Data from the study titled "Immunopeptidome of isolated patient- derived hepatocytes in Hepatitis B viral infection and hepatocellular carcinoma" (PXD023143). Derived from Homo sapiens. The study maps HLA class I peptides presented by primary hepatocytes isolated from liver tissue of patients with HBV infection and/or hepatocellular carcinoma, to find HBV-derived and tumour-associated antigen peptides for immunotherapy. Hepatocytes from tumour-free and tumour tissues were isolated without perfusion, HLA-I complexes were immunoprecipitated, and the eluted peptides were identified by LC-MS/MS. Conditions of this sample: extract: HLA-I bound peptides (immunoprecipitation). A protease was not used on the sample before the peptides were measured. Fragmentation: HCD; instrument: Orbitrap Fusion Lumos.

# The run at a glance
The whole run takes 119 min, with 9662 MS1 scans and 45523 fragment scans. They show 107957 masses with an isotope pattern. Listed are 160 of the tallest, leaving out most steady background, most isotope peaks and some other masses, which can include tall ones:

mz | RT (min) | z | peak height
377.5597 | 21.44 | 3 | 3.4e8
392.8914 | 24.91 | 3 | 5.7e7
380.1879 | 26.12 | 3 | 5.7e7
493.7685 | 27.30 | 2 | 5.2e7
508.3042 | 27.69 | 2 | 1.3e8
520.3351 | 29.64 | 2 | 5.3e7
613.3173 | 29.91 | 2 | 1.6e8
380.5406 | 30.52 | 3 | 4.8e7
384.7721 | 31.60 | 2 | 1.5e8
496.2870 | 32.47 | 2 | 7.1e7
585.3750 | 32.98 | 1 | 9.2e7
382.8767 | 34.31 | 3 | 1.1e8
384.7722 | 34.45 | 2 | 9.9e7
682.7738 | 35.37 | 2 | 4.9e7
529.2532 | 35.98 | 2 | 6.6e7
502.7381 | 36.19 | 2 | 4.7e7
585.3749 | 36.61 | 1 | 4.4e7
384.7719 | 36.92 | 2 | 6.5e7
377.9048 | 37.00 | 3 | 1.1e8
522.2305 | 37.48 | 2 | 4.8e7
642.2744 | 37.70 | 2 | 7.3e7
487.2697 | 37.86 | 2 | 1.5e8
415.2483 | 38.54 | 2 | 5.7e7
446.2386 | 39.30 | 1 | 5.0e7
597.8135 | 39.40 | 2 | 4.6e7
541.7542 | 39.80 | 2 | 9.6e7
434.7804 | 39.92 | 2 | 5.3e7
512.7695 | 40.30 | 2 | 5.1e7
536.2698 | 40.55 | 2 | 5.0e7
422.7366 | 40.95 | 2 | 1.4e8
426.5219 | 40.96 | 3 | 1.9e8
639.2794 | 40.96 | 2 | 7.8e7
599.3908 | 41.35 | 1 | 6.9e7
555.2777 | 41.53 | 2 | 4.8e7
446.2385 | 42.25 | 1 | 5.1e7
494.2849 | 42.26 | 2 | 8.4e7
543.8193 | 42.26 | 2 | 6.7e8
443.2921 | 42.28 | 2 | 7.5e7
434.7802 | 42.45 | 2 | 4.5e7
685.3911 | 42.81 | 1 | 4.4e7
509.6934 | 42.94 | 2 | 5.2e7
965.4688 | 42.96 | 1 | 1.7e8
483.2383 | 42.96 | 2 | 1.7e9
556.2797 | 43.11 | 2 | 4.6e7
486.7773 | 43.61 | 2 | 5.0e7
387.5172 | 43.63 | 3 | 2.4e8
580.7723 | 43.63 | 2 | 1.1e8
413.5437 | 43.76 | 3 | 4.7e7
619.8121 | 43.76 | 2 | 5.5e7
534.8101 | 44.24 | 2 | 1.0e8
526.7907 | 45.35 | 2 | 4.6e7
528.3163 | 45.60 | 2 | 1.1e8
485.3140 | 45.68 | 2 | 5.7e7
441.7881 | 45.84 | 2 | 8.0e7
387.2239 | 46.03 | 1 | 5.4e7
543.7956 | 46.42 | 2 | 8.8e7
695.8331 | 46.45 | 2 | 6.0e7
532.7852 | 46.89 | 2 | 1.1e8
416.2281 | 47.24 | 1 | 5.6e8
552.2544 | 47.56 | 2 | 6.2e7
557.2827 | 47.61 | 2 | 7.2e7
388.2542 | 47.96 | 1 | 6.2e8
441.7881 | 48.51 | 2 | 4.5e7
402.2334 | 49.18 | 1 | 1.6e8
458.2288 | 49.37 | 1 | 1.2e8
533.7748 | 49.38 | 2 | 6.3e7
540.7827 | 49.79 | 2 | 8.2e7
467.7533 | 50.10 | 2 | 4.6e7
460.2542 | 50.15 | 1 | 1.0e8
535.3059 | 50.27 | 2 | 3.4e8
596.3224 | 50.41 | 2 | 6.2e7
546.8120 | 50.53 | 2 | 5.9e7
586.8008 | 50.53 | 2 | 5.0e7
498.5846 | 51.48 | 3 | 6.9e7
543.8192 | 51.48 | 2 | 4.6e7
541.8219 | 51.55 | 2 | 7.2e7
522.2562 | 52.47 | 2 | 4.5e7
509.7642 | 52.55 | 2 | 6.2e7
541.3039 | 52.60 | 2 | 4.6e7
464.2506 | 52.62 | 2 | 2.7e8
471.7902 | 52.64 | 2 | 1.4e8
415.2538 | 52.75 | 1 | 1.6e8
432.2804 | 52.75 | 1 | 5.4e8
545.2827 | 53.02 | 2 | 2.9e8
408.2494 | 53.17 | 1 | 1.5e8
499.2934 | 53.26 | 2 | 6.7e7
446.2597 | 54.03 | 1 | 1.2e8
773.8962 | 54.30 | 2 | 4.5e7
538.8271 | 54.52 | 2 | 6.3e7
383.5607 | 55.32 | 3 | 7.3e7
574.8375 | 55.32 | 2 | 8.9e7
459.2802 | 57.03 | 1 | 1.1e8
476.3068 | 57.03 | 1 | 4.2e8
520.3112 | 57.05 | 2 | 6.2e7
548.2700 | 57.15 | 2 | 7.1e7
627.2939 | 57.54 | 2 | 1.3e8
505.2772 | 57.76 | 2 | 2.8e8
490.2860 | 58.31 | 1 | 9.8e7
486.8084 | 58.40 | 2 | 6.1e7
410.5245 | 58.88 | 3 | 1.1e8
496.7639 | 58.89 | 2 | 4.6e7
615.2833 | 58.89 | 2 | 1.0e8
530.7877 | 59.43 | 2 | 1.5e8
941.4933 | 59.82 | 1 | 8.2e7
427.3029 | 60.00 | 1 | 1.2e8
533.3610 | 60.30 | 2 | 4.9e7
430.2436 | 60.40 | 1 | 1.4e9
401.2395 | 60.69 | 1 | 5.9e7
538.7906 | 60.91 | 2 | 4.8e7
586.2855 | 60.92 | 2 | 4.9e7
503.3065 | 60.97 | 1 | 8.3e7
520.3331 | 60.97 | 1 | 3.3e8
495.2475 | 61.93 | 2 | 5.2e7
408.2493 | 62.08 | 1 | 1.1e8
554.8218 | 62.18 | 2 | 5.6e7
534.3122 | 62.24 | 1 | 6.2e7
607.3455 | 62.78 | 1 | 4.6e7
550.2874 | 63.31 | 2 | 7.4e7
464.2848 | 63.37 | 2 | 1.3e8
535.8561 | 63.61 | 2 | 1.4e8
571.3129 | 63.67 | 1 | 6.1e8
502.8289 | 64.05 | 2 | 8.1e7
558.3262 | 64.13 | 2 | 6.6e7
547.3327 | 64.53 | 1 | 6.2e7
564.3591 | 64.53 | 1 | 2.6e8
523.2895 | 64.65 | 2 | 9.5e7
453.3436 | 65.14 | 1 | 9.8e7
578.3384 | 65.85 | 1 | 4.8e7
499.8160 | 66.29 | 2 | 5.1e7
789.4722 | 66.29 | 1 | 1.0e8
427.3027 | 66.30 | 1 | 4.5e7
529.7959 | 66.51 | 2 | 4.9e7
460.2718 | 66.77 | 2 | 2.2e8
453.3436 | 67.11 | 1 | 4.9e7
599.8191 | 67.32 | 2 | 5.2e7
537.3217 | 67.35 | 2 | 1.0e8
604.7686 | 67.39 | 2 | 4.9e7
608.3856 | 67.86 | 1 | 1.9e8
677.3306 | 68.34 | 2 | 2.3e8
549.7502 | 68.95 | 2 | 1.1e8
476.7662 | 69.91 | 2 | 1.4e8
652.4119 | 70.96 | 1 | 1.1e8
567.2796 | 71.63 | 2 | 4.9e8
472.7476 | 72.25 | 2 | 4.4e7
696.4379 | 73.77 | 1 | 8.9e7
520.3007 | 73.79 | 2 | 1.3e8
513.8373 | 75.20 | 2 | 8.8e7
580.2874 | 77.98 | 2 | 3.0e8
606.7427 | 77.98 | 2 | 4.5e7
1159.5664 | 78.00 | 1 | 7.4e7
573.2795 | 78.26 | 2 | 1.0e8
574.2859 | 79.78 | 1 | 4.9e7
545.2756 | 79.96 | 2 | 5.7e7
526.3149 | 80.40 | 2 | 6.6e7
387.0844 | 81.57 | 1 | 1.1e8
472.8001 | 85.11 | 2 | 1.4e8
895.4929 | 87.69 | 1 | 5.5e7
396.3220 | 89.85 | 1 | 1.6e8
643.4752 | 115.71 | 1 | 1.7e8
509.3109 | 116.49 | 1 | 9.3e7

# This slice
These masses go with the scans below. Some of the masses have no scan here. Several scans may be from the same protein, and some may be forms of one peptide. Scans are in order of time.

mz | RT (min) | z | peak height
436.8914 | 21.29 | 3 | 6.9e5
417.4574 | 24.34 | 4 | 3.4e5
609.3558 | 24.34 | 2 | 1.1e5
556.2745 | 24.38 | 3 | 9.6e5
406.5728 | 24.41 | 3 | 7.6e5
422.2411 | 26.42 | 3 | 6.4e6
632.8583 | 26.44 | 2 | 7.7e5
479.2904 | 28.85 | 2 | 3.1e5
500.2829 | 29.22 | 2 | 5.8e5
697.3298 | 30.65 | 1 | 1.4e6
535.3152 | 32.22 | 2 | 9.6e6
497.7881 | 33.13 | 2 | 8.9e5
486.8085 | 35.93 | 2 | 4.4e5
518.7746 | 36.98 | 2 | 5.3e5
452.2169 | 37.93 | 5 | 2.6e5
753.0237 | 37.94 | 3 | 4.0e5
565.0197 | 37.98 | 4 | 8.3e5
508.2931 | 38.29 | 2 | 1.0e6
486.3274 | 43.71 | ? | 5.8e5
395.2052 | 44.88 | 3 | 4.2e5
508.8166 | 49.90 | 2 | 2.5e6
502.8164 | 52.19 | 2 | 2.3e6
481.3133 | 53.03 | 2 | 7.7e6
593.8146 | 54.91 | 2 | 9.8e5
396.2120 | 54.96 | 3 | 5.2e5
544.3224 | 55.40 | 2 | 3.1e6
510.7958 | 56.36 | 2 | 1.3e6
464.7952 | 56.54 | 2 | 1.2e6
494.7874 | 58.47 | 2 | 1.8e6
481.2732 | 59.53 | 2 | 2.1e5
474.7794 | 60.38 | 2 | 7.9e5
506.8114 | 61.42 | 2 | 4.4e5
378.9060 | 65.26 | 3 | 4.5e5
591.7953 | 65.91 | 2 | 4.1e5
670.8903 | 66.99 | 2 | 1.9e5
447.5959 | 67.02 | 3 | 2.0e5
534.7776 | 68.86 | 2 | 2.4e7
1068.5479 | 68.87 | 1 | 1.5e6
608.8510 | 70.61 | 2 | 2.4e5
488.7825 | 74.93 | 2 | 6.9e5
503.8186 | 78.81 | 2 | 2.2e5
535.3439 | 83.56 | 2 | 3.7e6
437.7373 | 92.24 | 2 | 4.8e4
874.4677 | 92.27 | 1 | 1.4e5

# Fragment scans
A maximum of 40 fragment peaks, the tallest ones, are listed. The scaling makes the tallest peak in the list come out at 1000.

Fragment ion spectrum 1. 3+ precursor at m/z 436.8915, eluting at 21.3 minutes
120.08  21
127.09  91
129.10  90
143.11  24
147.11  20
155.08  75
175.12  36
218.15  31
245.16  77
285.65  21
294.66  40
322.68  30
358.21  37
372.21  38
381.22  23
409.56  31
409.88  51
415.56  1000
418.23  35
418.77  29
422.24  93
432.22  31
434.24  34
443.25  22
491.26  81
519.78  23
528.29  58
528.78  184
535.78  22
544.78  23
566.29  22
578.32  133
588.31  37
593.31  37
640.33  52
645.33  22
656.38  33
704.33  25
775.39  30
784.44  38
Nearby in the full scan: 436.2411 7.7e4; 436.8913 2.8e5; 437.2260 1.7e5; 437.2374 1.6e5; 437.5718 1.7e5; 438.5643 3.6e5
Interpretation: RRM[Oxidation]FGGPGTASR
Conf.: probable
Protein: Vimentin (VIM, P08670)
Fragment annotation: 415.56 -> p-CH4SO³⁺, 491.26 -> y5, 294.66 -> y6²⁺, 588.31 -> y6, 175.12 -> y1, 434.24 -> y4, 704.33 -> b6-NH3, 645.33 -> y7, 285.65 -> y6-H2O²⁺, 120.08 -> Imm-F

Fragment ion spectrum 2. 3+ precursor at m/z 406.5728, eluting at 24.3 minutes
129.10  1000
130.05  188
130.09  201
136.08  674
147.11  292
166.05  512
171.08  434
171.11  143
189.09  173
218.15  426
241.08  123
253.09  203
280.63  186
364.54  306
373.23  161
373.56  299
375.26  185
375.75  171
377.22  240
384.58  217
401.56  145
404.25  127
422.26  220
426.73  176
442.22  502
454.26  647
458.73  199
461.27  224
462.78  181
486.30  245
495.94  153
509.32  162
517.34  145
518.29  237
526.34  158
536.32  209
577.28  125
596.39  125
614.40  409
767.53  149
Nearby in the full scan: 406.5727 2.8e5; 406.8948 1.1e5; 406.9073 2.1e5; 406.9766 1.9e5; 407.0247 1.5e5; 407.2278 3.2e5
Interpretation: KRLQKLPTSM[Oxidation]
Conf.: probable
Protein: COX assembly mitochondrial protein homolog (CMC1, Q7Z7K0)
Fragment annotation: 166.05 -> y1, 253.09 -> y2, 375.26 -> b6-H2O²⁺, 189.09 -> y2-CH4SO, 375.75 -> b6-NH3²⁺, 509.32 -> b4-NH3, 526.34 -> b4, 767.53 -> b6

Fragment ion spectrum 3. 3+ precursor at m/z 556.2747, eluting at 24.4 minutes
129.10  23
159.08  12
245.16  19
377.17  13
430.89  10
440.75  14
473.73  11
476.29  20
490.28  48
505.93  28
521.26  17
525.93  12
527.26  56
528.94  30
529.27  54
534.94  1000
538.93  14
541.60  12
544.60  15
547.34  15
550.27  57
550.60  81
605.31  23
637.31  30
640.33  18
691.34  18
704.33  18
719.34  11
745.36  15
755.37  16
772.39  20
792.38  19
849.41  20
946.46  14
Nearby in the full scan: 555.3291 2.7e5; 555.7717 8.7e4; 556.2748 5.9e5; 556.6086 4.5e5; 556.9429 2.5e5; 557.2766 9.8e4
Relative to scan 1, this peptide measures about 358.15 Da heavier. Moved by the same mass, divided by the ion's charge: scan 1's y4 to 792.38 (y8 here), y5 to 849.41 (y9 here), y6 to 946.46 (y10 here), y6²⁺ to 473.73 (y10²⁺ here).
Interpretation: RRM[Oxidation]FGGPGTASRPSSS
Conf.: probable
Protein: Vimentin (VIM, P08670)
Fragment annotation: 534.94 -> p-CH4SO³⁺, 550.60 -> p-NH3³⁺, 550.27 -> p-H2O³⁺, 637.31 -> b12-NH3²⁺, 849.41 -> y9, 772.39 -> b15-H2O²⁺, 792.38 -> y8, 704.33 -> b6-NH3, 691.34 -> y7, 946.46 -> y10, 377.17 -> y4, 473.73 -> y10²⁺

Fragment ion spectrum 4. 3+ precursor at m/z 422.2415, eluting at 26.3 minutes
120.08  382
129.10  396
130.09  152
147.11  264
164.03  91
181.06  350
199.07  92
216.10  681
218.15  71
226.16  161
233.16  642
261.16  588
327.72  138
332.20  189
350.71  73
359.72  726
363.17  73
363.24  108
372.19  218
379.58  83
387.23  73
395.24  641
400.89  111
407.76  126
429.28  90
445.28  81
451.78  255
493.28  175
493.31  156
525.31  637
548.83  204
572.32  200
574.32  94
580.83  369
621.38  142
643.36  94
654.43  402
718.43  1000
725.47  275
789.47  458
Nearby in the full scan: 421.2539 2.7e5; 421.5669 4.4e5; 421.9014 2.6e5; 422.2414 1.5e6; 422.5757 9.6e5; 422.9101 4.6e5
Interpretation: SQFLAPKAM[Oxidation]KK
Conf.: confident
Protein: START domain-containing protein 10 (STARD10, Q9Y365)
Fragment annotation: 718.43 -> y6, 359.72 -> y6²⁺, 216.10 -> b2, 233.16 -> int. FL-CO, 395.24 -> y7²⁺, 525.31 -> y9²⁺, 261.16 -> int. FL, 789.47 -> y7, 654.43 -> y6-CH4SO, 129.10 -> y1-H2O, 120.08 -> Imm-F, 580.83 -> y10-NH3²⁺, 725.47 -> y7-CH4SO, 147.11 -> y1, 451.78 -> y8²⁺, 572.32 -> int. PKAM[Oxidation]K, 332.20 -> int. FLA, 493.28 -> y4, 226.16 -> int. PK, 493.31 -> y9-CH4SO²⁺, 130.09 -> y1-NH3, 621.38 -> y5, 327.72 -> y6-CH4SO²⁺, 363.24 -> y7-CH4SO²⁺, 199.07 -> b2-NH3, 429.28 -> y4-CH4SO, 363.17 -> b3

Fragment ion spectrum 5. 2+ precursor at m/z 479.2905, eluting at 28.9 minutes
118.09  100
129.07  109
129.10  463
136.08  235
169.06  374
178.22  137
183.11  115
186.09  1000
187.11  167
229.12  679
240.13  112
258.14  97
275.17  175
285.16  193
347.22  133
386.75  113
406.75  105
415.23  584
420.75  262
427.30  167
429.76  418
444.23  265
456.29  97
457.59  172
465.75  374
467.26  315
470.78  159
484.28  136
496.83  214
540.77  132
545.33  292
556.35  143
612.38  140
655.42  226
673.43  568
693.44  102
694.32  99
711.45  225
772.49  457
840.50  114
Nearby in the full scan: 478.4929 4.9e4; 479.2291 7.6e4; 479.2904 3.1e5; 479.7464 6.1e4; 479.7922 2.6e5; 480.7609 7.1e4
Interpretation: GQVKAKVEV
Conf.: confident
Protein: Microprocessor complex subunit DGCR8 (DGCR8, Q8WYQ5)
Fragment annotation: 186.09 -> b2, 229.12 -> y2-H2O, 673.43 -> y6, 772.49 -> y7, 169.06 -> b2-NH3, 545.33 -> y5, 420.75 -> b8²⁺, 655.42 -> y6-H2O, 711.45 -> b7, 285.16 -> b3, 427.30 -> int. VKAK, 470.78 -> p-NH3²⁺, 612.38 -> b6, 484.28 -> b5, 347.22 -> b7-H2O²⁺, 840.50 -> b8, 386.75 -> y7²⁺, 693.44 -> b7-H2O, 118.09 -> y1

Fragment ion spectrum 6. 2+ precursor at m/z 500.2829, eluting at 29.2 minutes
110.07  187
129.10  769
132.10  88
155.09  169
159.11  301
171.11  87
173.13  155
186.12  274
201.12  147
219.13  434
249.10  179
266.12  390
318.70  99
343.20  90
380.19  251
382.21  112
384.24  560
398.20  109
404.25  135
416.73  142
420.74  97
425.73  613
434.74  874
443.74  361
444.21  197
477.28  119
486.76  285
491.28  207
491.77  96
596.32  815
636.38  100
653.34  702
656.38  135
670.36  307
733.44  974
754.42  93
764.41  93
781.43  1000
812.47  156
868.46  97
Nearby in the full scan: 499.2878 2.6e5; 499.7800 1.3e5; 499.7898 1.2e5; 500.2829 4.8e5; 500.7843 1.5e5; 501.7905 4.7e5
Interpretation: RLNPDGKSI
Conf.: confident
Protein: DnaJ homolog subfamily B member 1 (DNAJB1, P25685)
Fragment annotation: 781.43 -> b7, 434.74 -> b8²⁺, 596.32 -> b5, 653.34 -> b6, 425.73 -> b8-H2O²⁺, 384.24 -> b3, 219.13 -> y2, 186.12 -> int. GK, 491.28 -> p-H2O²⁺, 201.12 -> y2-H2O, 404.25 -> y4, 382.21 -> b7-H2O²⁺, 398.20 -> int. PDGK, 868.46 -> b8, 491.77 -> p-NH3²⁺, 764.41 -> b7-NH3, 132.10 -> y1

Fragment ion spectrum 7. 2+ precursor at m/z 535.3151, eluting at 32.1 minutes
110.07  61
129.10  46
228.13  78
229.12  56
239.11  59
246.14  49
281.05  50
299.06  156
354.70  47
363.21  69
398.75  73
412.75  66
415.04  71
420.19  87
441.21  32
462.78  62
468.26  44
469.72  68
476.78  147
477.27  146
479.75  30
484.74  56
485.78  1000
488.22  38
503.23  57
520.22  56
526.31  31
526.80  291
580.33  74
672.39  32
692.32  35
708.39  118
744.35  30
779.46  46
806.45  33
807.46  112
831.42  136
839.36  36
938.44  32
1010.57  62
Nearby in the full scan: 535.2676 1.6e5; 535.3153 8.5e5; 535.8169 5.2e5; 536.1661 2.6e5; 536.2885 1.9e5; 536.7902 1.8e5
Interpretation: RRQGVQVQV
Conf.: probable
Protein: Fatty acid synthase (FASN, P49327)
Fragment annotation: 526.80 -> p-NH3²⁺, 476.78 -> b8²⁺, 708.39 -> b6-NH3, 807.46 -> b7-NH3, 228.13 -> y2-H2O, 580.33 -> b5-NH3, 363.21 -> b6²⁺, 412.75 -> b7²⁺, 229.12 -> y2-NH3, 246.14 -> y2, 354.70 -> b6-NH3²⁺, 468.26 -> b8-NH3²⁺, 526.31 -> p-H2O²⁺

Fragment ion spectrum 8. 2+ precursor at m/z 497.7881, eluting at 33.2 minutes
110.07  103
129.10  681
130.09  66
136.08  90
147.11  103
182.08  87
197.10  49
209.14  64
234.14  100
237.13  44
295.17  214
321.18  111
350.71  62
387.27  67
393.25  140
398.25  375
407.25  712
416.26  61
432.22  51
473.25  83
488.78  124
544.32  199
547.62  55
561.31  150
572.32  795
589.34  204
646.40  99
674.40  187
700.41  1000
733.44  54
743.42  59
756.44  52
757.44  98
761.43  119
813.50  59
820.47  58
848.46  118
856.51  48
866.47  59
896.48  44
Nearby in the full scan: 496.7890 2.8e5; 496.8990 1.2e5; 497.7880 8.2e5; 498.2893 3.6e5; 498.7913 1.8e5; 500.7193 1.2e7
Interpretation: RLQYLSSK
Conf.: possible
Other possibilities: GRIAYISSK - possible
Fragment annotation, taking the likeliest candidate: 129.10 -> y1-H2O, 674.40 -> b5, 561.31 -> b4, 488.78 -> p-H2O²⁺, 761.43 -> b6, 848.46 -> b7, 321.18 -> y3, 147.11 -> y1, 234.14 -> y2, 646.40 -> a5, 136.08 -> Imm-Y, 130.09 -> y1-NH3, 743.42 -> b6-H2O, 820.47 -> a7, 733.44 -> a6

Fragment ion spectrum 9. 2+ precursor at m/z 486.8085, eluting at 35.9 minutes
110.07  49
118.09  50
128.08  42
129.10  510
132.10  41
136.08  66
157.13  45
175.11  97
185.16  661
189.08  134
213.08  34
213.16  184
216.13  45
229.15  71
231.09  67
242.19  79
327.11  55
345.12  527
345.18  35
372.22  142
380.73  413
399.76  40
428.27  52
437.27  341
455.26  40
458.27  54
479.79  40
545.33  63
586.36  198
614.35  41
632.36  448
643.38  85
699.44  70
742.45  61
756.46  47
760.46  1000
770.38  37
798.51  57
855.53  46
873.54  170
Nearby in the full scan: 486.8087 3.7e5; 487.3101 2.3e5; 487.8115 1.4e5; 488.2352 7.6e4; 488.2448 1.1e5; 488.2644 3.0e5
Interpretation: VLKSKELGV
Conf.: confident
Protein: Bifunctional methylenetetrahydrofolate dehydrogenase/cyclohydrolase, mitochondrial (MTHFD2, P13995)
Fragment annotation: 760.46 -> y7, 185.16 -> a2, 632.36 -> y6, 380.73 -> y7²⁺, 437.27 -> y8²⁺, 213.16 -> b2, 873.54 -> y8, 372.22 -> y7-NH3²⁺, 175.11 -> y2, 242.19 -> int. LK, 545.33 -> y5, 742.45 -> y7-H2O, 798.51 -> b7, 428.27 -> b8²⁺, 118.09 -> y1, 855.53 -> b8, 216.13 -> int. KS, 614.35 -> y6-H2O, 399.76 -> b7²⁺, 345.18 -> int. SKE

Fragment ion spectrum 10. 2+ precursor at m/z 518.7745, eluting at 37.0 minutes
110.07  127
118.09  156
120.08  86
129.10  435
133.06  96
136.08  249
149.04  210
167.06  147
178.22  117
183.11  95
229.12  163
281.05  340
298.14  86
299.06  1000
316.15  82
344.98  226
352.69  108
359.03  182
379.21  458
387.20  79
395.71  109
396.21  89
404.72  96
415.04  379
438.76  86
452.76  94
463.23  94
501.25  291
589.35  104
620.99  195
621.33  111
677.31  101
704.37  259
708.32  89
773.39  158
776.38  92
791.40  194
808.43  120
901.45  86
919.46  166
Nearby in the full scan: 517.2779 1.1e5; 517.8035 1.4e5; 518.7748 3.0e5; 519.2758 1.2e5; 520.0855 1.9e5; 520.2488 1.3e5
Interpretation: IQHPIDSQV
Conf.: probable
Protein: Protein diaphanous homolog 2 (DIAPH2, O60879)
Fragment annotation: 379.21 -> b3, 704.37 -> b6, 791.40 -> b7, 919.46 -> b8, 229.12 -> y2-NH3, 773.39 -> b7-H2O, 118.09 -> y1, 110.07 -> Imm-H, 352.69 -> b6²⁺, 589.35 -> b5, 463.23 -> int. HPID, 396.21 -> b7²⁺, 901.45 -> b8-H2O, 316.15 -> y3-NH3, 387.20 -> b7-H2O²⁺

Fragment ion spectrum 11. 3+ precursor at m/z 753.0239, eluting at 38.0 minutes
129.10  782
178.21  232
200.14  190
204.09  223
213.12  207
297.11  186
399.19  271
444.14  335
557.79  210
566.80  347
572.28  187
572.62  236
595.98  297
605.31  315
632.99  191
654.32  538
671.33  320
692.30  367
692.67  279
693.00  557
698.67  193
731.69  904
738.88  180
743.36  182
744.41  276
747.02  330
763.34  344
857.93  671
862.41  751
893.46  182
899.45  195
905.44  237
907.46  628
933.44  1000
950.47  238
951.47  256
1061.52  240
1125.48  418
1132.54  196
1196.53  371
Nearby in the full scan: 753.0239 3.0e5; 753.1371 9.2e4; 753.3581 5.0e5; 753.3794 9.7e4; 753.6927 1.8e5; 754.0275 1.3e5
Interpretation: FSERGDAVAKASKETHVM[Oxidation]DY
Conf.: confident
Protein: Proteasome activator complex subunit 2 (PSME2, Q9UL46)
Fragment annotation: 933.44 -> b9, 731.69 -> p-CH4SO³⁺, 862.41 -> b8, 857.93 -> b16²⁺, 907.46 -> b17²⁺, 1125.48 -> y9, 1196.53 -> y10, 692.30 -> b6, 566.80 -> b11²⁺, 763.34 -> b7, 444.14 -> y3, 747.02 -> p-H2O³⁺, 905.44 -> a9, 557.79 -> b11-H2O²⁺, 200.14 -> int. AK, 297.11 -> y2, 738.88 -> b14²⁺

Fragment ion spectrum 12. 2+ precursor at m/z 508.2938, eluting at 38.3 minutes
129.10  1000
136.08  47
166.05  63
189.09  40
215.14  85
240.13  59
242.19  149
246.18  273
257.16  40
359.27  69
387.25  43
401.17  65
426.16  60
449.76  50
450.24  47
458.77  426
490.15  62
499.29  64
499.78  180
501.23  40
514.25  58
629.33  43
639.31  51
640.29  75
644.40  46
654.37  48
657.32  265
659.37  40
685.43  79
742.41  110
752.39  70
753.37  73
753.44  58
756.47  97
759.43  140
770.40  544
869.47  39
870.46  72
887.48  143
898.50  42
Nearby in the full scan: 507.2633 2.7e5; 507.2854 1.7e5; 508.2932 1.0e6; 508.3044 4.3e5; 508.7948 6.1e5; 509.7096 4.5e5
Interpretation: KQDEGVLKV
Conf.: confident
Protein: Peptidyl-prolyl cis-trans isomerase FKBP4 (FKBP4, Q02790)
Fragment annotation: 770.40 -> b7, 246.18 -> y2, 657.32 -> b6, 499.78 -> p-NH3²⁺, 242.19 -> int. LK, 887.48 -> y8, 759.43 -> y7, 742.41 -> a7, 640.29 -> b6-NH3, 870.46 -> y8-NH3, 752.39 -> b7-H2O, 359.27 -> y3, 401.17 -> int. DEGV, 499.29 -> p-H2O²⁺, 240.13 -> b2-NH3, 639.31 -> b6-H2O, 644.40 -> y6, 629.33 -> a6, 898.50 -> b8, 257.16 -> b2, 501.23 -> b4, 869.47 -> y8-H2O

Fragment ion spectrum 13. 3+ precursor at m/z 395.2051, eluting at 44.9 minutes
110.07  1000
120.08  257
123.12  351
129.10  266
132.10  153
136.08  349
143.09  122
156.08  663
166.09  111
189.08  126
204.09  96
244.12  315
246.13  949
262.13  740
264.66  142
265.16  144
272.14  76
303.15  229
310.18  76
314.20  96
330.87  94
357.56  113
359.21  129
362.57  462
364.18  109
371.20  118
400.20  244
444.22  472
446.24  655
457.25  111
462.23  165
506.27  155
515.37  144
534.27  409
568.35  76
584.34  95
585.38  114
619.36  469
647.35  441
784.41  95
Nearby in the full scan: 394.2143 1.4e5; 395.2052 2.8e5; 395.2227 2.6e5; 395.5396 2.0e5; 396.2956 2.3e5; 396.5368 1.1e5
Interpretation: DRVYIHPFH
Conf.: confident
Protein: Angiotensinogen (AGT, P01019)
Fragment annotation: 110.07 -> Imm-H, 156.08 -> y1, 619.36 -> a5, 647.35 -> b5, 534.27 -> b4, 136.08 -> Imm-Y, 120.08 -> Imm-F, 400.20 -> y3, 303.15 -> y2, 506.27 -> a4, 371.20 -> b3, 784.41 -> b6, 272.14 -> b2

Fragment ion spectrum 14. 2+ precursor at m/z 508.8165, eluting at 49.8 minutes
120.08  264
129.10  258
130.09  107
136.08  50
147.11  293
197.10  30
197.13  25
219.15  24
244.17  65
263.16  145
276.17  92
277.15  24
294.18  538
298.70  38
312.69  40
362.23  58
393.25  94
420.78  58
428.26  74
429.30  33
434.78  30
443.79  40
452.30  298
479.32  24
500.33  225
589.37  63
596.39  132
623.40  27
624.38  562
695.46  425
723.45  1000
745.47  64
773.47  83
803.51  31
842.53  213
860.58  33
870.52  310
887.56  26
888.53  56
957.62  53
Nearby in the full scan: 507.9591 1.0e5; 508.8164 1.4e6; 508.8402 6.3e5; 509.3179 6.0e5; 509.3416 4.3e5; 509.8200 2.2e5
Interpretation: GRTIPVVFK
Conf.: confident
Protein: DnaJ homolog subfamily B member 1 (DNAJB1, P25685)
Fragment annotation: 723.45 -> b7, 624.38 -> b6, 294.18 -> y2, 695.46 -> a7, 870.52 -> b8, 147.11 -> y1, 120.08 -> Imm-F, 129.10 -> y1-H2O, 842.53 -> a8, 263.16 -> b5²⁺, 596.39 -> a6, 130.09 -> y1-NH3, 393.25 -> y3, 276.17 -> y2-H2O, 428.26 -> b4, 589.37 -> y5, 362.23 -> b7²⁺, 312.69 -> b6²⁺, 803.51 -> y7, 197.10 -> b2-NH3, 197.13 -> int. PV, 277.15 -> y2-NH3

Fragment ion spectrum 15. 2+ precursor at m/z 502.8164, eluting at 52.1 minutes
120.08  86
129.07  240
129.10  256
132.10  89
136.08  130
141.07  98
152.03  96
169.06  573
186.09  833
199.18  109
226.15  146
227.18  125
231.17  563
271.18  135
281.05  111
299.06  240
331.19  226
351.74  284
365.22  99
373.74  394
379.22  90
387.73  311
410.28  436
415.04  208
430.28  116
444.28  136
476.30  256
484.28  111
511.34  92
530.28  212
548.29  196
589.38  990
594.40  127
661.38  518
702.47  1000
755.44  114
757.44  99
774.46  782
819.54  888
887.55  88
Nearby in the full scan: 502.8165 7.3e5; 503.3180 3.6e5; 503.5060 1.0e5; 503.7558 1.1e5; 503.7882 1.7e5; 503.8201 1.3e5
Interpretation: GQPKHLLLV
Conf.: confident
Protein: SHC-transforming protein 1 (SHC1, P29353) (or a close relative)
Fragment annotation: 702.47 -> int. PKHLLL, 589.38 -> int. PKHLL, 819.54 -> y7, 186.09 -> b2, 774.46 -> b7, 169.06 -> b2-NH3, 231.17 -> y2, 661.38 -> b6, 410.28 -> y7²⁺, 387.73 -> b7²⁺, 476.30 -> int. PKHL, 331.19 -> b6²⁺, 530.28 -> b5-H2O, 548.29 -> b5, 226.15 -> int. PK, 444.28 -> b8²⁺, 594.40 -> y5, 227.18 -> int. LL, 199.18 -> int. LL-CO, 757.44 -> b7-NH3, 379.22 -> b7-NH3²⁺, 887.55 -> b8

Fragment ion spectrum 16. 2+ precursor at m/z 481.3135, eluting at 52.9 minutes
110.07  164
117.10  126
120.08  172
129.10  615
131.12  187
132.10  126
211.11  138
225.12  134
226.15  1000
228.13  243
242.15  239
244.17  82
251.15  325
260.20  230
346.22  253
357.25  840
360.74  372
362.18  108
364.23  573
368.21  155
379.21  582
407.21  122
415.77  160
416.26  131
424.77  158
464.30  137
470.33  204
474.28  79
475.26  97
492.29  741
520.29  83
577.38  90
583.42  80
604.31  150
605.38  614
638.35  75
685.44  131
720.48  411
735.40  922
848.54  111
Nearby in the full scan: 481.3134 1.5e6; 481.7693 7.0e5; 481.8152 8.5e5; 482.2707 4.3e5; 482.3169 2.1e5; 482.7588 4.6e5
Interpretation: IQHLIPKI
Conf.: confident
Protein: Proteasome activator complex subunit 2 (PSME2, Q9UL46)
Fragment annotation: 226.15 -> int. PK, 357.25 -> y3, 492.29 -> b4, 605.38 -> b5, 379.21 -> b3, 364.23 -> int. HLI, 720.48 -> y6, 360.74 -> y6²⁺, 251.15 -> int. HL, 242.15 -> b2, 260.20 -> y2, 470.33 -> y4, 110.07 -> Imm-H, 415.77 -> b7²⁺, 424.77 -> y7²⁺, 464.30 -> a4, 225.12 -> b2-NH3, 416.26 -> y7-NH3²⁺, 132.10 -> y1, 848.54 -> y7, 362.18 -> b3-NH3, 475.26 -> b4-NH3, 577.38 -> a5, 583.42 -> y5, 474.28 -> b4-H2O

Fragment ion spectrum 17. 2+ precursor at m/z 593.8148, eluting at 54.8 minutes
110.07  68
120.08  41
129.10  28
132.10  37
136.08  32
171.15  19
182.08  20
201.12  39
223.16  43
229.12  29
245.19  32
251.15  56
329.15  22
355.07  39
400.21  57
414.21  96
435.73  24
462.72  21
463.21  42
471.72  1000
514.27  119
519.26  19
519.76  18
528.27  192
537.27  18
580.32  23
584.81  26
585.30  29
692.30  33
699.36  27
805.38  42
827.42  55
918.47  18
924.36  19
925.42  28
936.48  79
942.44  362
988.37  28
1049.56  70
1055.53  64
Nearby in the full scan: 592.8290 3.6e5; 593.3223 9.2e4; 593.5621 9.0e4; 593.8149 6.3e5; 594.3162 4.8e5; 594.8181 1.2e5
Interpretation: HLREYQDLL
Conf.: confident
Protein: Vimentin (VIM, P08670) (or a close relative)
Fragment annotation: 471.72 -> b7²⁺, 942.44 -> b7, 528.27 -> b8²⁺, 414.21 -> b6²⁺, 936.48 -> y7, 1049.56 -> y8, 110.07 -> Imm-H, 1055.53 -> b8, 251.15 -> b2, 827.42 -> b6, 223.16 -> a2, 463.21 -> b7-NH3²⁺, 201.12 -> int. DL-CO, 132.10 -> y1, 136.08 -> Imm-Y, 245.19 -> y2, 585.30 -> p-NH3²⁺, 229.12 -> int. DL, 925.42 -> b7-NH3, 699.36 -> b5, 584.81 -> p-H2O²⁺, 462.72 -> b7-H2O²⁺, 519.26 -> b4-NH3, 519.76 -> b8-NH3²⁺, 918.47 -> y7-H2O

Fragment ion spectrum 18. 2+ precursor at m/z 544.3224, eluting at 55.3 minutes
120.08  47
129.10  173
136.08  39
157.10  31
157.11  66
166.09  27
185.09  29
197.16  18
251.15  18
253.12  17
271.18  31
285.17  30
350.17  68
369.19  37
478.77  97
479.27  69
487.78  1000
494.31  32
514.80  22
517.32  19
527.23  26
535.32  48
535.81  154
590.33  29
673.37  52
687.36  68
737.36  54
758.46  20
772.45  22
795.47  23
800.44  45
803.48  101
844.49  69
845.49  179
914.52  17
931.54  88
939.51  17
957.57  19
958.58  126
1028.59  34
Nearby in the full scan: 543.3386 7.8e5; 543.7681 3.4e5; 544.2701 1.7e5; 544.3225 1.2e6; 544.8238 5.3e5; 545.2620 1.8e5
Interpretation: RQPASFIRI
Conf.: confident
Protein: BTB/POZ domain-containing protein 9 (BTBD9, Q96Q07)
Fragment annotation: 535.81 -> p-NH3²⁺, 803.48 -> y7, 478.77 -> b8²⁺, 931.54 -> y8, 687.36 -> b6, 120.08 -> Imm-F, 800.44 -> b7, 271.18 -> y2-NH3, 285.17 -> b2, 772.45 -> a7, 939.51 -> b8-NH3, 914.52 -> y8-NH3

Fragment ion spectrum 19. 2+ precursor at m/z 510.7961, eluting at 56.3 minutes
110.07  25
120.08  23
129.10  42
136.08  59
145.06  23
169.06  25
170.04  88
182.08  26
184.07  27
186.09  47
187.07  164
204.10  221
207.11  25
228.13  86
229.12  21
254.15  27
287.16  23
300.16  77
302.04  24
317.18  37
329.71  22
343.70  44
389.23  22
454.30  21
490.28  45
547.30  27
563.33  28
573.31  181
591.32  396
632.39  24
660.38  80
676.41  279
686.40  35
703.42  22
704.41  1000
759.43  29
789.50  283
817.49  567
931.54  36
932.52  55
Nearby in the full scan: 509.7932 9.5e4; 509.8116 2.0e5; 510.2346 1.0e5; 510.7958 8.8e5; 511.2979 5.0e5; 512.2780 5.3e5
Interpretation: RVYATILNA
Conf.: confident
Protein: Fatty acid synthase (FASN, P49327)
Fragment annotation: 704.41 -> b6, 817.49 -> b7, 591.32 -> b5, 789.50 -> a7, 676.41 -> a6, 204.10 -> y2, 573.31 -> b5-H2O, 187.07 -> y2-NH3, 228.13 -> int. LN, 300.16 -> y3-NH3, 136.08 -> Imm-Y, 186.09 -> y2-H2O, 490.28 -> b4, 343.70 -> b6-H2O²⁺, 317.18 -> y3, 931.54 -> b8, 686.40 -> b6-H2O, 563.33 -> a5, 287.16 -> b5-H2O²⁺

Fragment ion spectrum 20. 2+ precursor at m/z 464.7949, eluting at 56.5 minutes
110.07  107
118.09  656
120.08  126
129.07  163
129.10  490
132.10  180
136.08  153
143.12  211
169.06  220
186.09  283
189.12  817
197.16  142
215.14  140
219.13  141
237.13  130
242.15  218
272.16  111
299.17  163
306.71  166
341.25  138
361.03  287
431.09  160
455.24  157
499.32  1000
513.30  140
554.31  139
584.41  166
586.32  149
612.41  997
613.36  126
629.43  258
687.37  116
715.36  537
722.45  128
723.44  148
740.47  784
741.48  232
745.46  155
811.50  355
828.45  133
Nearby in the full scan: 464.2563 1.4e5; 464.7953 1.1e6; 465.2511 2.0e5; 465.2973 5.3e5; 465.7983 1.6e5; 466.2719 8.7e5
Interpretation: KVLSALQAV
Conf.: confident
Protein: Angiotensinogen (AGT, P01019)
Fragment annotation: 499.32 -> b5, 612.41 -> b6, 189.12 -> y2, 740.47 -> b7, 118.09 -> y1, 811.50 -> b8, 242.15 -> int. LQ, 584.41 -> a6, 306.71 -> b6²⁺, 299.17 -> y3-H2O, 723.44 -> b7-NH3, 341.25 -> b3, 722.45 -> b7-H2O, 272.16 -> int. LSA

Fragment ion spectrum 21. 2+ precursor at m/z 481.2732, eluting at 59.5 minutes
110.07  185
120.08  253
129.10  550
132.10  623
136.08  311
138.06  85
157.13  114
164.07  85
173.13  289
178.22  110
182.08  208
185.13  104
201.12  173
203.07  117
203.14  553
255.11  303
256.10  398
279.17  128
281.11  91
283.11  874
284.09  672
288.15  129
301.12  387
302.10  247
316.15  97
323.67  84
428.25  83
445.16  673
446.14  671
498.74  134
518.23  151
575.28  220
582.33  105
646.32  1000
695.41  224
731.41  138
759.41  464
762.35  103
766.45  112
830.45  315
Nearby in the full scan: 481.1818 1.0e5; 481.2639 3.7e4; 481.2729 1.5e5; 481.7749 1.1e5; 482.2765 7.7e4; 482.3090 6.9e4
Interpretation: KLADM[Oxidation]ALAL
Conf.: confident
Protein: Short-chain specific acyl-CoA dehydrogenase, mitochondrial (ACADS, P16219)
Fragment annotation: 646.32 -> b6, 132.10 -> y1, 203.14 -> y2, 759.41 -> b7, 830.45 -> b8, 695.41 -> b7-CH4SO, 575.28 -> b5, 731.41 -> a7, 288.15 -> b5²⁺, 766.45 -> b8-CH4SO, 582.33 -> b6-CH4SO, 185.13 -> y2-H2O, 323.67 -> b6²⁺, 428.25 -> b4

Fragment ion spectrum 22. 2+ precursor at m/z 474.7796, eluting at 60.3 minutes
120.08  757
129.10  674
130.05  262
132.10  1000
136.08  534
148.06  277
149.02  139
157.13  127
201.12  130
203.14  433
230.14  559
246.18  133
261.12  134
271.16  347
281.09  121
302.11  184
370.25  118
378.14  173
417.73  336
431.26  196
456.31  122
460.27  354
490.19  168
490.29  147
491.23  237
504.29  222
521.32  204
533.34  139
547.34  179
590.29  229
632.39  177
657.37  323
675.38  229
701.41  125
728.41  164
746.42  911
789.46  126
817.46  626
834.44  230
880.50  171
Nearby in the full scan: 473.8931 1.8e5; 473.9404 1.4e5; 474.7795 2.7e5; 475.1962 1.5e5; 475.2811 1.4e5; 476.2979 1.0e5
Interpretation: KLQAFSAAI
Conf.: confident
Protein: Peptidyl-prolyl cis-trans isomerase FKBP4 (FKBP4, Q02790)
Fragment annotation: 132.10 -> y1, 746.42 -> b7, 120.08 -> Imm-F, 817.46 -> b8, 203.14 -> y2, 657.37 -> b6-H2O, 675.38 -> b6, 728.41 -> b7-H2O, 789.46 -> a8, 370.25 -> b3

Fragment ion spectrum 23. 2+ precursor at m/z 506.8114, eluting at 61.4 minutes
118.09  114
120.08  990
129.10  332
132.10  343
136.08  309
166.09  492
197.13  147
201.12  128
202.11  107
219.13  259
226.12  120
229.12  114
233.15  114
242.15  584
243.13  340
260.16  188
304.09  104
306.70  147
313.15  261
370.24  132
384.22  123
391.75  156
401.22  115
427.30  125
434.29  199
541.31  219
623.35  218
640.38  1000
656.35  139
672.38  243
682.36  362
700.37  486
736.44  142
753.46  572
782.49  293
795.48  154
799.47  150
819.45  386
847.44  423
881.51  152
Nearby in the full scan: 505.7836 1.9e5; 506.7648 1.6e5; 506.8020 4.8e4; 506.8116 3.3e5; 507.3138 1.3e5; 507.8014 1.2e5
Interpretation: KQIGNVLQI
Conf.: confident
Protein: Transducin-like enhancer protein 6 (TLE6, Q9H808)
Fragment annotation: 640.38 -> b6, 242.15 -> y2-H2O, 753.46 -> b7, 132.10 -> y1, 243.13 -> y2-NH3, 541.31 -> b5, 623.35 -> b6-NH3, 260.16 -> y2, 736.44 -> b7-NH3, 370.24 -> b3, 384.22 -> int. IGNV

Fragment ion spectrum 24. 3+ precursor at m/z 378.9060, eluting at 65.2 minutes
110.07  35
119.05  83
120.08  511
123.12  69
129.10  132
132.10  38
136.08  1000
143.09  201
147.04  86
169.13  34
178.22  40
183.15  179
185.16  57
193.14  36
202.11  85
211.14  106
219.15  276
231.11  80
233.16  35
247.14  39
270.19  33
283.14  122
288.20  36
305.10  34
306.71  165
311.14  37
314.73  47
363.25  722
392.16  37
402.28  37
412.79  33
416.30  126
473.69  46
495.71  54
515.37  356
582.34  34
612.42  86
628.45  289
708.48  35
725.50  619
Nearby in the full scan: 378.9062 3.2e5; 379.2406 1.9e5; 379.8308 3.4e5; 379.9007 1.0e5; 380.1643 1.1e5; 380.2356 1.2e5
Interpretation: YFVPLVKRL
Conf.: confident
Protein: Serine/threonine-protein phosphatase 2A 65 kDa regulatory subunit A beta isoform (PPP2R1B, P30154)
Fragment annotation: 136.08 -> Imm-Y, 363.25 -> y6²⁺, 725.50 -> y6, 120.08 -> Imm-F, 515.37 -> y4, 628.45 -> y5, 219.15 -> int. FV-CO, 183.15 -> int. PL-CO, 416.30 -> y3, 283.14 -> a2, 211.14 -> int. PL, 314.73 -> y5²⁺, 247.14 -> int. FV, 132.10 -> y1, 311.14 -> b2, 288.20 -> y2, 708.48 -> y6-NH3, 412.79 -> y7²⁺, 270.19 -> y2-H2O

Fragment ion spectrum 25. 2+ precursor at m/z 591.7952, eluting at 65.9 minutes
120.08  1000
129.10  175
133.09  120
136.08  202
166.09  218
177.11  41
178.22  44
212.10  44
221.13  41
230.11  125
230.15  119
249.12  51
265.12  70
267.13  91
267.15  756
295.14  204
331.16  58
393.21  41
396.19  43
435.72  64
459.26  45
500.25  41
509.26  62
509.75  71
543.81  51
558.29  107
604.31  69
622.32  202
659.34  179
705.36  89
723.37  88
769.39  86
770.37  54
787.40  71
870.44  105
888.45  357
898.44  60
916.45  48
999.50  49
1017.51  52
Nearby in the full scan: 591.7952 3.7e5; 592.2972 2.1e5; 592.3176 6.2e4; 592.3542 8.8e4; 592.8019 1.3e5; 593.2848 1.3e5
Interpretation: FFTQTKYTF
Conf.: confident
Protein: Cadherin-5 (CDH5, P33151)
Fragment annotation: 120.08 -> Imm-F, 267.15 -> a2, 888.45 -> y7, 166.09 -> y1, 295.14 -> b2, 136.08 -> Imm-Y, 659.34 -> y5, 230.11 -> int. TQ, 230.15 -> int. TK, 558.29 -> y4, 870.44 -> y7-H2O, 267.13 -> y2, 769.39 -> y6-H2O, 787.40 -> y6, 509.75 -> b8²⁺ iso1, 265.12 -> int. YT, 435.72 -> y7-H2O²⁺, 509.26 -> b8²⁺, 898.44 -> b7-H2O, 331.16 -> int. TQT, 770.37 -> y6-NH3, 1017.51 -> b8, 249.12 -> y2-H2O, 999.50 -> b8-H2O, 916.45 -> b7, 459.26 -> int. TQTK, 212.10 -> int. TQ-H2O, 396.19 -> b3, 393.21 -> int. TKY, 500.25 -> b8-H2O²⁺

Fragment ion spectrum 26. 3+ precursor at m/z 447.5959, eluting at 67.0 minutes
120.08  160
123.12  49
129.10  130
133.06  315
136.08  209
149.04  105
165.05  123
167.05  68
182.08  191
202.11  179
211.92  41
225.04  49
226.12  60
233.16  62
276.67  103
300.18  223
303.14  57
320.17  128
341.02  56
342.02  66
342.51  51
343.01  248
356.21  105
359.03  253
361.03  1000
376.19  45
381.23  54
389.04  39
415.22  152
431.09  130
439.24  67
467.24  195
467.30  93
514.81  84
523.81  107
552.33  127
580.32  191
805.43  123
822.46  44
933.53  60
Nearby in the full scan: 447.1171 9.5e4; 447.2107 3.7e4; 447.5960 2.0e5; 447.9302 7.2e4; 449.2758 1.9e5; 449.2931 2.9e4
Interpretation: YRFLPQKIIY
Conf.: confident
Protein: Proteasome activator complex subunit 2 (PSME2, Q9UL46)
Fragment annotation: 136.08 -> Imm-Y, 467.24 -> b3, 182.08 -> y1, 580.32 -> b4, 120.08 -> Imm-F, 320.17 -> b2, 552.33 -> a4, 805.43 -> b6, 523.81 -> b8²⁺, 467.30 -> int. LPQK, 514.81 -> b8-H2O²⁺, 439.24 -> a3, 933.53 -> b7, 303.14 -> b2-NH3, 381.23 -> y6²⁺

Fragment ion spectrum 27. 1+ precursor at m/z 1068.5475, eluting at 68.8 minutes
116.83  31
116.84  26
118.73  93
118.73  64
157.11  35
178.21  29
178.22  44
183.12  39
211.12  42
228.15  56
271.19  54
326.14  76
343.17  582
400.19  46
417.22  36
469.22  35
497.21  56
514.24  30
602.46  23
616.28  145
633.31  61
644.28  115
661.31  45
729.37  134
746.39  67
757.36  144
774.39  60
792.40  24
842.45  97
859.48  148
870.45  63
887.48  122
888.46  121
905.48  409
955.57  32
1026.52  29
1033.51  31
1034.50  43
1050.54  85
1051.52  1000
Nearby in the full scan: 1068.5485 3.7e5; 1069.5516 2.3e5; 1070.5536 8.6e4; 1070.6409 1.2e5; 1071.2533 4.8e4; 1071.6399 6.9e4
Interpretation: RADGNFLLY
Conf.: confident
Protein: Uncharacterized protein KIAA0930 (KIAA0930, Q6ICG6)
Fragment annotation: 1051.52 -> p-NH3, 343.17 -> b3, 859.48 -> a8, 757.36 -> b7-NH3, 887.48 -> b8, 644.28 -> b6-NH3, 1050.54 -> p-H2O, 746.39 -> a7, 870.45 -> b8-NH3, 633.31 -> a6, 774.39 -> b7, 228.15 -> b2, 497.21 -> b5-NH3, 400.19 -> b4, 661.31 -> b6, 514.24 -> b5

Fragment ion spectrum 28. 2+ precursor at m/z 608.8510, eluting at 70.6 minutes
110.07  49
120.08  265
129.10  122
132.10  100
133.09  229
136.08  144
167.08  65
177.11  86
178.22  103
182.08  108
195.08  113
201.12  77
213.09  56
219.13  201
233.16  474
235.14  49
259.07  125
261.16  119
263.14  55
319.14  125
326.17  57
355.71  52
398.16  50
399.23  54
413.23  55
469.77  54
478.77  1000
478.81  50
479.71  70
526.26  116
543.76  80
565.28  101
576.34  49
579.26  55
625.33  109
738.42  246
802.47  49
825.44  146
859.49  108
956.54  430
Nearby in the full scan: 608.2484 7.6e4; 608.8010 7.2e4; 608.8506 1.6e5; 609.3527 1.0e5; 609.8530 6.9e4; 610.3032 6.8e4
Interpretation: FLPGNEKVLSL
Conf.: confident
Protein: Proteasome activator complex subunit 2 (PSME2, Q9UL46)
Fragment annotation: 478.77 -> y9²⁺, 233.16 -> a2, 956.54 -> y9, 120.08 -> Imm-F, 219.13 -> y2, 261.16 -> b2, 526.26 -> int. PGNEK, 625.33 -> int. PGNEKV, 859.49 -> y8, 132.10 -> y1, 201.12 -> y2-H2O, 469.77 -> y9-H2O²⁺, 398.16 -> int. PGNE, 802.47 -> y7

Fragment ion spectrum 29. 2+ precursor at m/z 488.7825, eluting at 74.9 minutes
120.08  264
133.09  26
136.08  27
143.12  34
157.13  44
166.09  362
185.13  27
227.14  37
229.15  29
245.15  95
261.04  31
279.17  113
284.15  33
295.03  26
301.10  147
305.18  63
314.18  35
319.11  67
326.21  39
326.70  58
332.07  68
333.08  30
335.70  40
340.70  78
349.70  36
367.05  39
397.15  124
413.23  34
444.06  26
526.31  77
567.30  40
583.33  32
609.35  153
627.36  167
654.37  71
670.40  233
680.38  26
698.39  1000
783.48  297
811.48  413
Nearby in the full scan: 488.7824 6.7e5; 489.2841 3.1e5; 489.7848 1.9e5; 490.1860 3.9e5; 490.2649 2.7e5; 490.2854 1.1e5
Interpretation: ARNALTALF
Conf.: confident
Protein: Cip1-interacting zinc finger protein (CIZ1, Q9ULV3)
Fragment annotation: 698.39 -> b7, 811.48 -> b8, 166.09 -> y1, 783.48 -> a8, 120.08 -> Imm-F, 670.40 -> a7, 627.36 -> b6, 609.35 -> b6-H2O, 279.17 -> y2, 340.70 -> b7-H2O²⁺, 526.31 -> b5, 305.18 -> b6-H2O²⁺, 157.13 -> int. AL-CO, 349.70 -> b7²⁺, 314.18 -> b6²⁺, 413.23 -> b4, 185.13 -> int. AL, 680.38 -> b7-H2O

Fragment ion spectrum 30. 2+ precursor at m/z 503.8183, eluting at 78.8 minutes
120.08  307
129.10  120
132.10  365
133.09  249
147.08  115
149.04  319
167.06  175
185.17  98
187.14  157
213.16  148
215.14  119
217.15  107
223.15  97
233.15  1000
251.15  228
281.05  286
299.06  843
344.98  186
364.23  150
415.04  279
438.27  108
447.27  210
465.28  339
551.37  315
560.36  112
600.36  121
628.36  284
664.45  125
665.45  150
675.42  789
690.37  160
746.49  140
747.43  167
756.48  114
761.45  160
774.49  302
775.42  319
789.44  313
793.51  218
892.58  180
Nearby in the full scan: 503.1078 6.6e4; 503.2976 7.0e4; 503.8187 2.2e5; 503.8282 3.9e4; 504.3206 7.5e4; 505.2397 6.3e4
Interpretation: HLITPLVTI
Conf.: confident
Protein: Sister chromatid cohesion protein PDS5 homolog B (PDS5B, Q9NTI5)
Fragment annotation: 233.15 -> y2, 675.42 -> b6, 132.10 -> y1, 465.28 -> b4, 774.49 -> b7, 251.15 -> b2, 447.27 -> b4-H2O, 364.23 -> b3, 746.49 -> a7, 215.14 -> y2-H2O, 438.27 -> b8²⁺, 223.15 -> a2

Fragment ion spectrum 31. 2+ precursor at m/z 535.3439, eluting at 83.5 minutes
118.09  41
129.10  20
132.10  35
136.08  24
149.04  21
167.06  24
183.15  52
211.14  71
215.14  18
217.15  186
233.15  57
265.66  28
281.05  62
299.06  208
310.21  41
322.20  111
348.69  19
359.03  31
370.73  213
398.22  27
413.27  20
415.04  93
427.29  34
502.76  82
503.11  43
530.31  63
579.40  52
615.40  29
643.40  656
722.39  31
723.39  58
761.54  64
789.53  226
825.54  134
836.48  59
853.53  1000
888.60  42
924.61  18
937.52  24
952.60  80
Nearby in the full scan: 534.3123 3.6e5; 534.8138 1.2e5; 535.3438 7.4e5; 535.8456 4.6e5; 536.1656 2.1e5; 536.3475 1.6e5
Interpretation: RM[Oxidation]IILPLVV
Conf.: confident
Protein: Neutral amino acid transporter A (SLC1A4, P43007) (or a close relative)
Fragment annotation: 853.53 -> b7, 643.40 -> b5, 789.53 -> b7-CH4SO, 370.73 -> b6²⁺, 217.15 -> y2, 825.54 -> a7, 322.20 -> b5²⁺, 952.60 -> b8, 211.14 -> int. LP, 530.31 -> b4, 579.40 -> b5-CH4SO, 183.15 -> int. LP-CO, 888.60 -> b8-CH4SO, 310.21 -> int. PLV, 118.09 -> y1, 427.29 -> y4, 615.40 -> a5, 265.66 -> b4²⁺, 924.61 -> a8

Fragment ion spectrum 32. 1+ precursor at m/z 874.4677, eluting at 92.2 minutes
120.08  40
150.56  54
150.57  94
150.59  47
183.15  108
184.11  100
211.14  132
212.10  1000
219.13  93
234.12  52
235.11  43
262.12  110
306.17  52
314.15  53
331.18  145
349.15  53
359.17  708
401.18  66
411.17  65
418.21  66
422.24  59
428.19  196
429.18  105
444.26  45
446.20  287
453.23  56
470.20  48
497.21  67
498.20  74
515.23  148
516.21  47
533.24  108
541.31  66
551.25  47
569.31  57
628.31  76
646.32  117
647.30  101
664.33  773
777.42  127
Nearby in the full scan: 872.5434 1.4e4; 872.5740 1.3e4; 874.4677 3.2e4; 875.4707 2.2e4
Interpretation: PLPNFSSL
Conf.: confident
Protein: Vimentin (VIM, P08670)
Fragment annotation: 664.33 -> y6, 359.17 -> int. PNF, 446.20 -> int. PNFS, 211.14 -> b2, 777.42 -> y7, 646.32 -> y6-H2O, 533.24 -> int. PNFSS, 183.15 -> a2, 647.30 -> y6-NH3, 219.13 -> y2, 541.31 -> a5, 422.24 -> b4, 569.31 -> b5, 453.23 -> y4, 349.15 -> int. NFS, 306.17 -> y3, 120.08 -> Imm-F

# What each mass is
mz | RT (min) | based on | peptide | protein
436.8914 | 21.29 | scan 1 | RRM[Oxidation]FGGPGTASR | VIM
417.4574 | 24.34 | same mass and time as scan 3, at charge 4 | RRM[Oxidation]FGGPGTASRPSSS | VIM
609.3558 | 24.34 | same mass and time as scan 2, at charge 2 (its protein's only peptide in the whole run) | KRLQKLPTSM[Oxidation] | CMC1 (rests on one peptide)
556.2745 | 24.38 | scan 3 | RRM[Oxidation]FGGPGTASRPSSS | VIM
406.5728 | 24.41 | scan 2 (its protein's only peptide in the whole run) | KRLQKLPTSM[Oxidation] | CMC1 (rests on one peptide)
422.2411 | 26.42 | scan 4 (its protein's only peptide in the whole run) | SQFLAPKAM[Oxidation]KK | STARD10 (rests on one peptide)
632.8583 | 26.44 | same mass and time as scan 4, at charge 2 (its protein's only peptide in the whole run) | SQFLAPKAM[Oxidation]KK | STARD10 (rests on one peptide)
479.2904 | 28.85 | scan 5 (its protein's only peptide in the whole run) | GQVKAKVEV | DGCR8 (rests on one peptide)
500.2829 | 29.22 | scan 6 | RLNPDGKSI | DNAJB1
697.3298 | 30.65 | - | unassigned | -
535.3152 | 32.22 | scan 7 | RRQGVQVQV | FASN
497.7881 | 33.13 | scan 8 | RLQYLSSK (only a guess) | -
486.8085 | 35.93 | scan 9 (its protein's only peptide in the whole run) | VLKSKELGV | MTHFD2 (rests on one peptide)
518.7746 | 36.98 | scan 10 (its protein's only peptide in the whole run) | IQHPIDSQV | DIAPH2 (rests on one peptide)
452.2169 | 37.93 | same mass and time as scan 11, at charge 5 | FSERGDAVAKASKETHVM[Oxidation]DY | PSME2
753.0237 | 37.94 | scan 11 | FSERGDAVAKASKETHVM[Oxidation]DY | PSME2
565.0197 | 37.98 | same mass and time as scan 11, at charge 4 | FSERGDAVAKASKETHVM[Oxidation]DY | PSME2
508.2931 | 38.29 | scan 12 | KQDEGVLKV | FKBP4
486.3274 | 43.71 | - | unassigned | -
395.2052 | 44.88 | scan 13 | DRVYIHPFH | AGT
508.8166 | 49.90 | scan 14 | GRTIPVVFK | DNAJB1
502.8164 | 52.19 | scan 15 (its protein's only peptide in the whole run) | GQPKHLLLV | SHC1 (or a close relative) (rests on one peptide)
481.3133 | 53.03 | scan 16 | IQHLIPKI | PSME2
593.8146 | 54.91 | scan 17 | HLREYQDLL | VIM (or a close relative)
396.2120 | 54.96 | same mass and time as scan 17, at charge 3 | HLREYQDLL | VIM (or a close relative)
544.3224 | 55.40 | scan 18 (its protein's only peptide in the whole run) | RQPASFIRI | BTBD9 (rests on one peptide)
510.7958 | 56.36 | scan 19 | RVYATILNA | FASN
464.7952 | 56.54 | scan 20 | KVLSALQAV | AGT
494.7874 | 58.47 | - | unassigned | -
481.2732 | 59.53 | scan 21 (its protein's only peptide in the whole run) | KLADM[Oxidation]ALAL | ACADS (rests on one peptide)
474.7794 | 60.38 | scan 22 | KLQAFSAAI | FKBP4
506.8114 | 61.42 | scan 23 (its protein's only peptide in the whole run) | KQIGNVLQI | TLE6 (rests on one peptide)
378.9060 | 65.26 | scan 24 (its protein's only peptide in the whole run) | YFVPLVKRL | PPP2R1B (rests on one peptide)
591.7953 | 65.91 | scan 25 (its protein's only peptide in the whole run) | FFTQTKYTF | CDH5 (rests on one peptide)
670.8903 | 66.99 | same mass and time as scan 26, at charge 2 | YRFLPQKIIY | PSME2
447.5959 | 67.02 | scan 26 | YRFLPQKIIY | PSME2
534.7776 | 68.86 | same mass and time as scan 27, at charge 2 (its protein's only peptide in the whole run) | RADGNFLLY | KIAA0930 (rests on one peptide)
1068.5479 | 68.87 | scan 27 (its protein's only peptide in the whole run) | RADGNFLLY | KIAA0930 (rests on one peptide)
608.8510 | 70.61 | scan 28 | FLPGNEKVLSL | PSME2
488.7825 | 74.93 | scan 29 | ARNALTALF | CIZ1
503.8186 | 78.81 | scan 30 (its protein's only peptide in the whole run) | HLITPLVTI | PDS5B (rests on one peptide)
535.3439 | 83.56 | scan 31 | RM[Oxidation]IILPLVV | SLC1A4 (or a close relative)
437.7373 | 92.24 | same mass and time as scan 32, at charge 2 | PLPNFSSL | VIM
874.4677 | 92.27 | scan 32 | PLPNFSSL | VIM

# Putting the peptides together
- Scans 1, 3, 17 and 32: 4 peptides of Vimentin (VIM, P08670). These scans cover residues 12-27, 379-387 and 414-421 of its 466 residues. 1 of the peptides could also come from a close relative.
- Scans 6 and 14: 2 peptides of DnaJ homolog subfamily B member 1 (DNAJB1, P25685). These scans cover residues 189-197 and 278-286 of its 340 residues.
- Scans 7 and 19: 2 peptides of Fatty acid synthase (FASN, P49327). These scans cover residues 241-249 and 1933-1941 of its 2511 residues.
- Scans 11, 16, 26 and 28: 4 peptides of Proteasome activator complex subunit 2 (PSME2, Q9UL46). These scans cover residues 33-42, 93-103, 125-132 and 168-187 of its 239 residues.
- Scans 12 and 22: 2 peptides of Peptidyl-prolyl cis-trans isomerase FKBP4 (FKBP4, Q02790). These scans cover residues 28-36 and 331-339 of its 459 residues.
- Scans 13 and 20: 2 peptides of Angiotensinogen (AGT, P01019). These scans cover residues 25-33 and 170-178 of its 476 residues.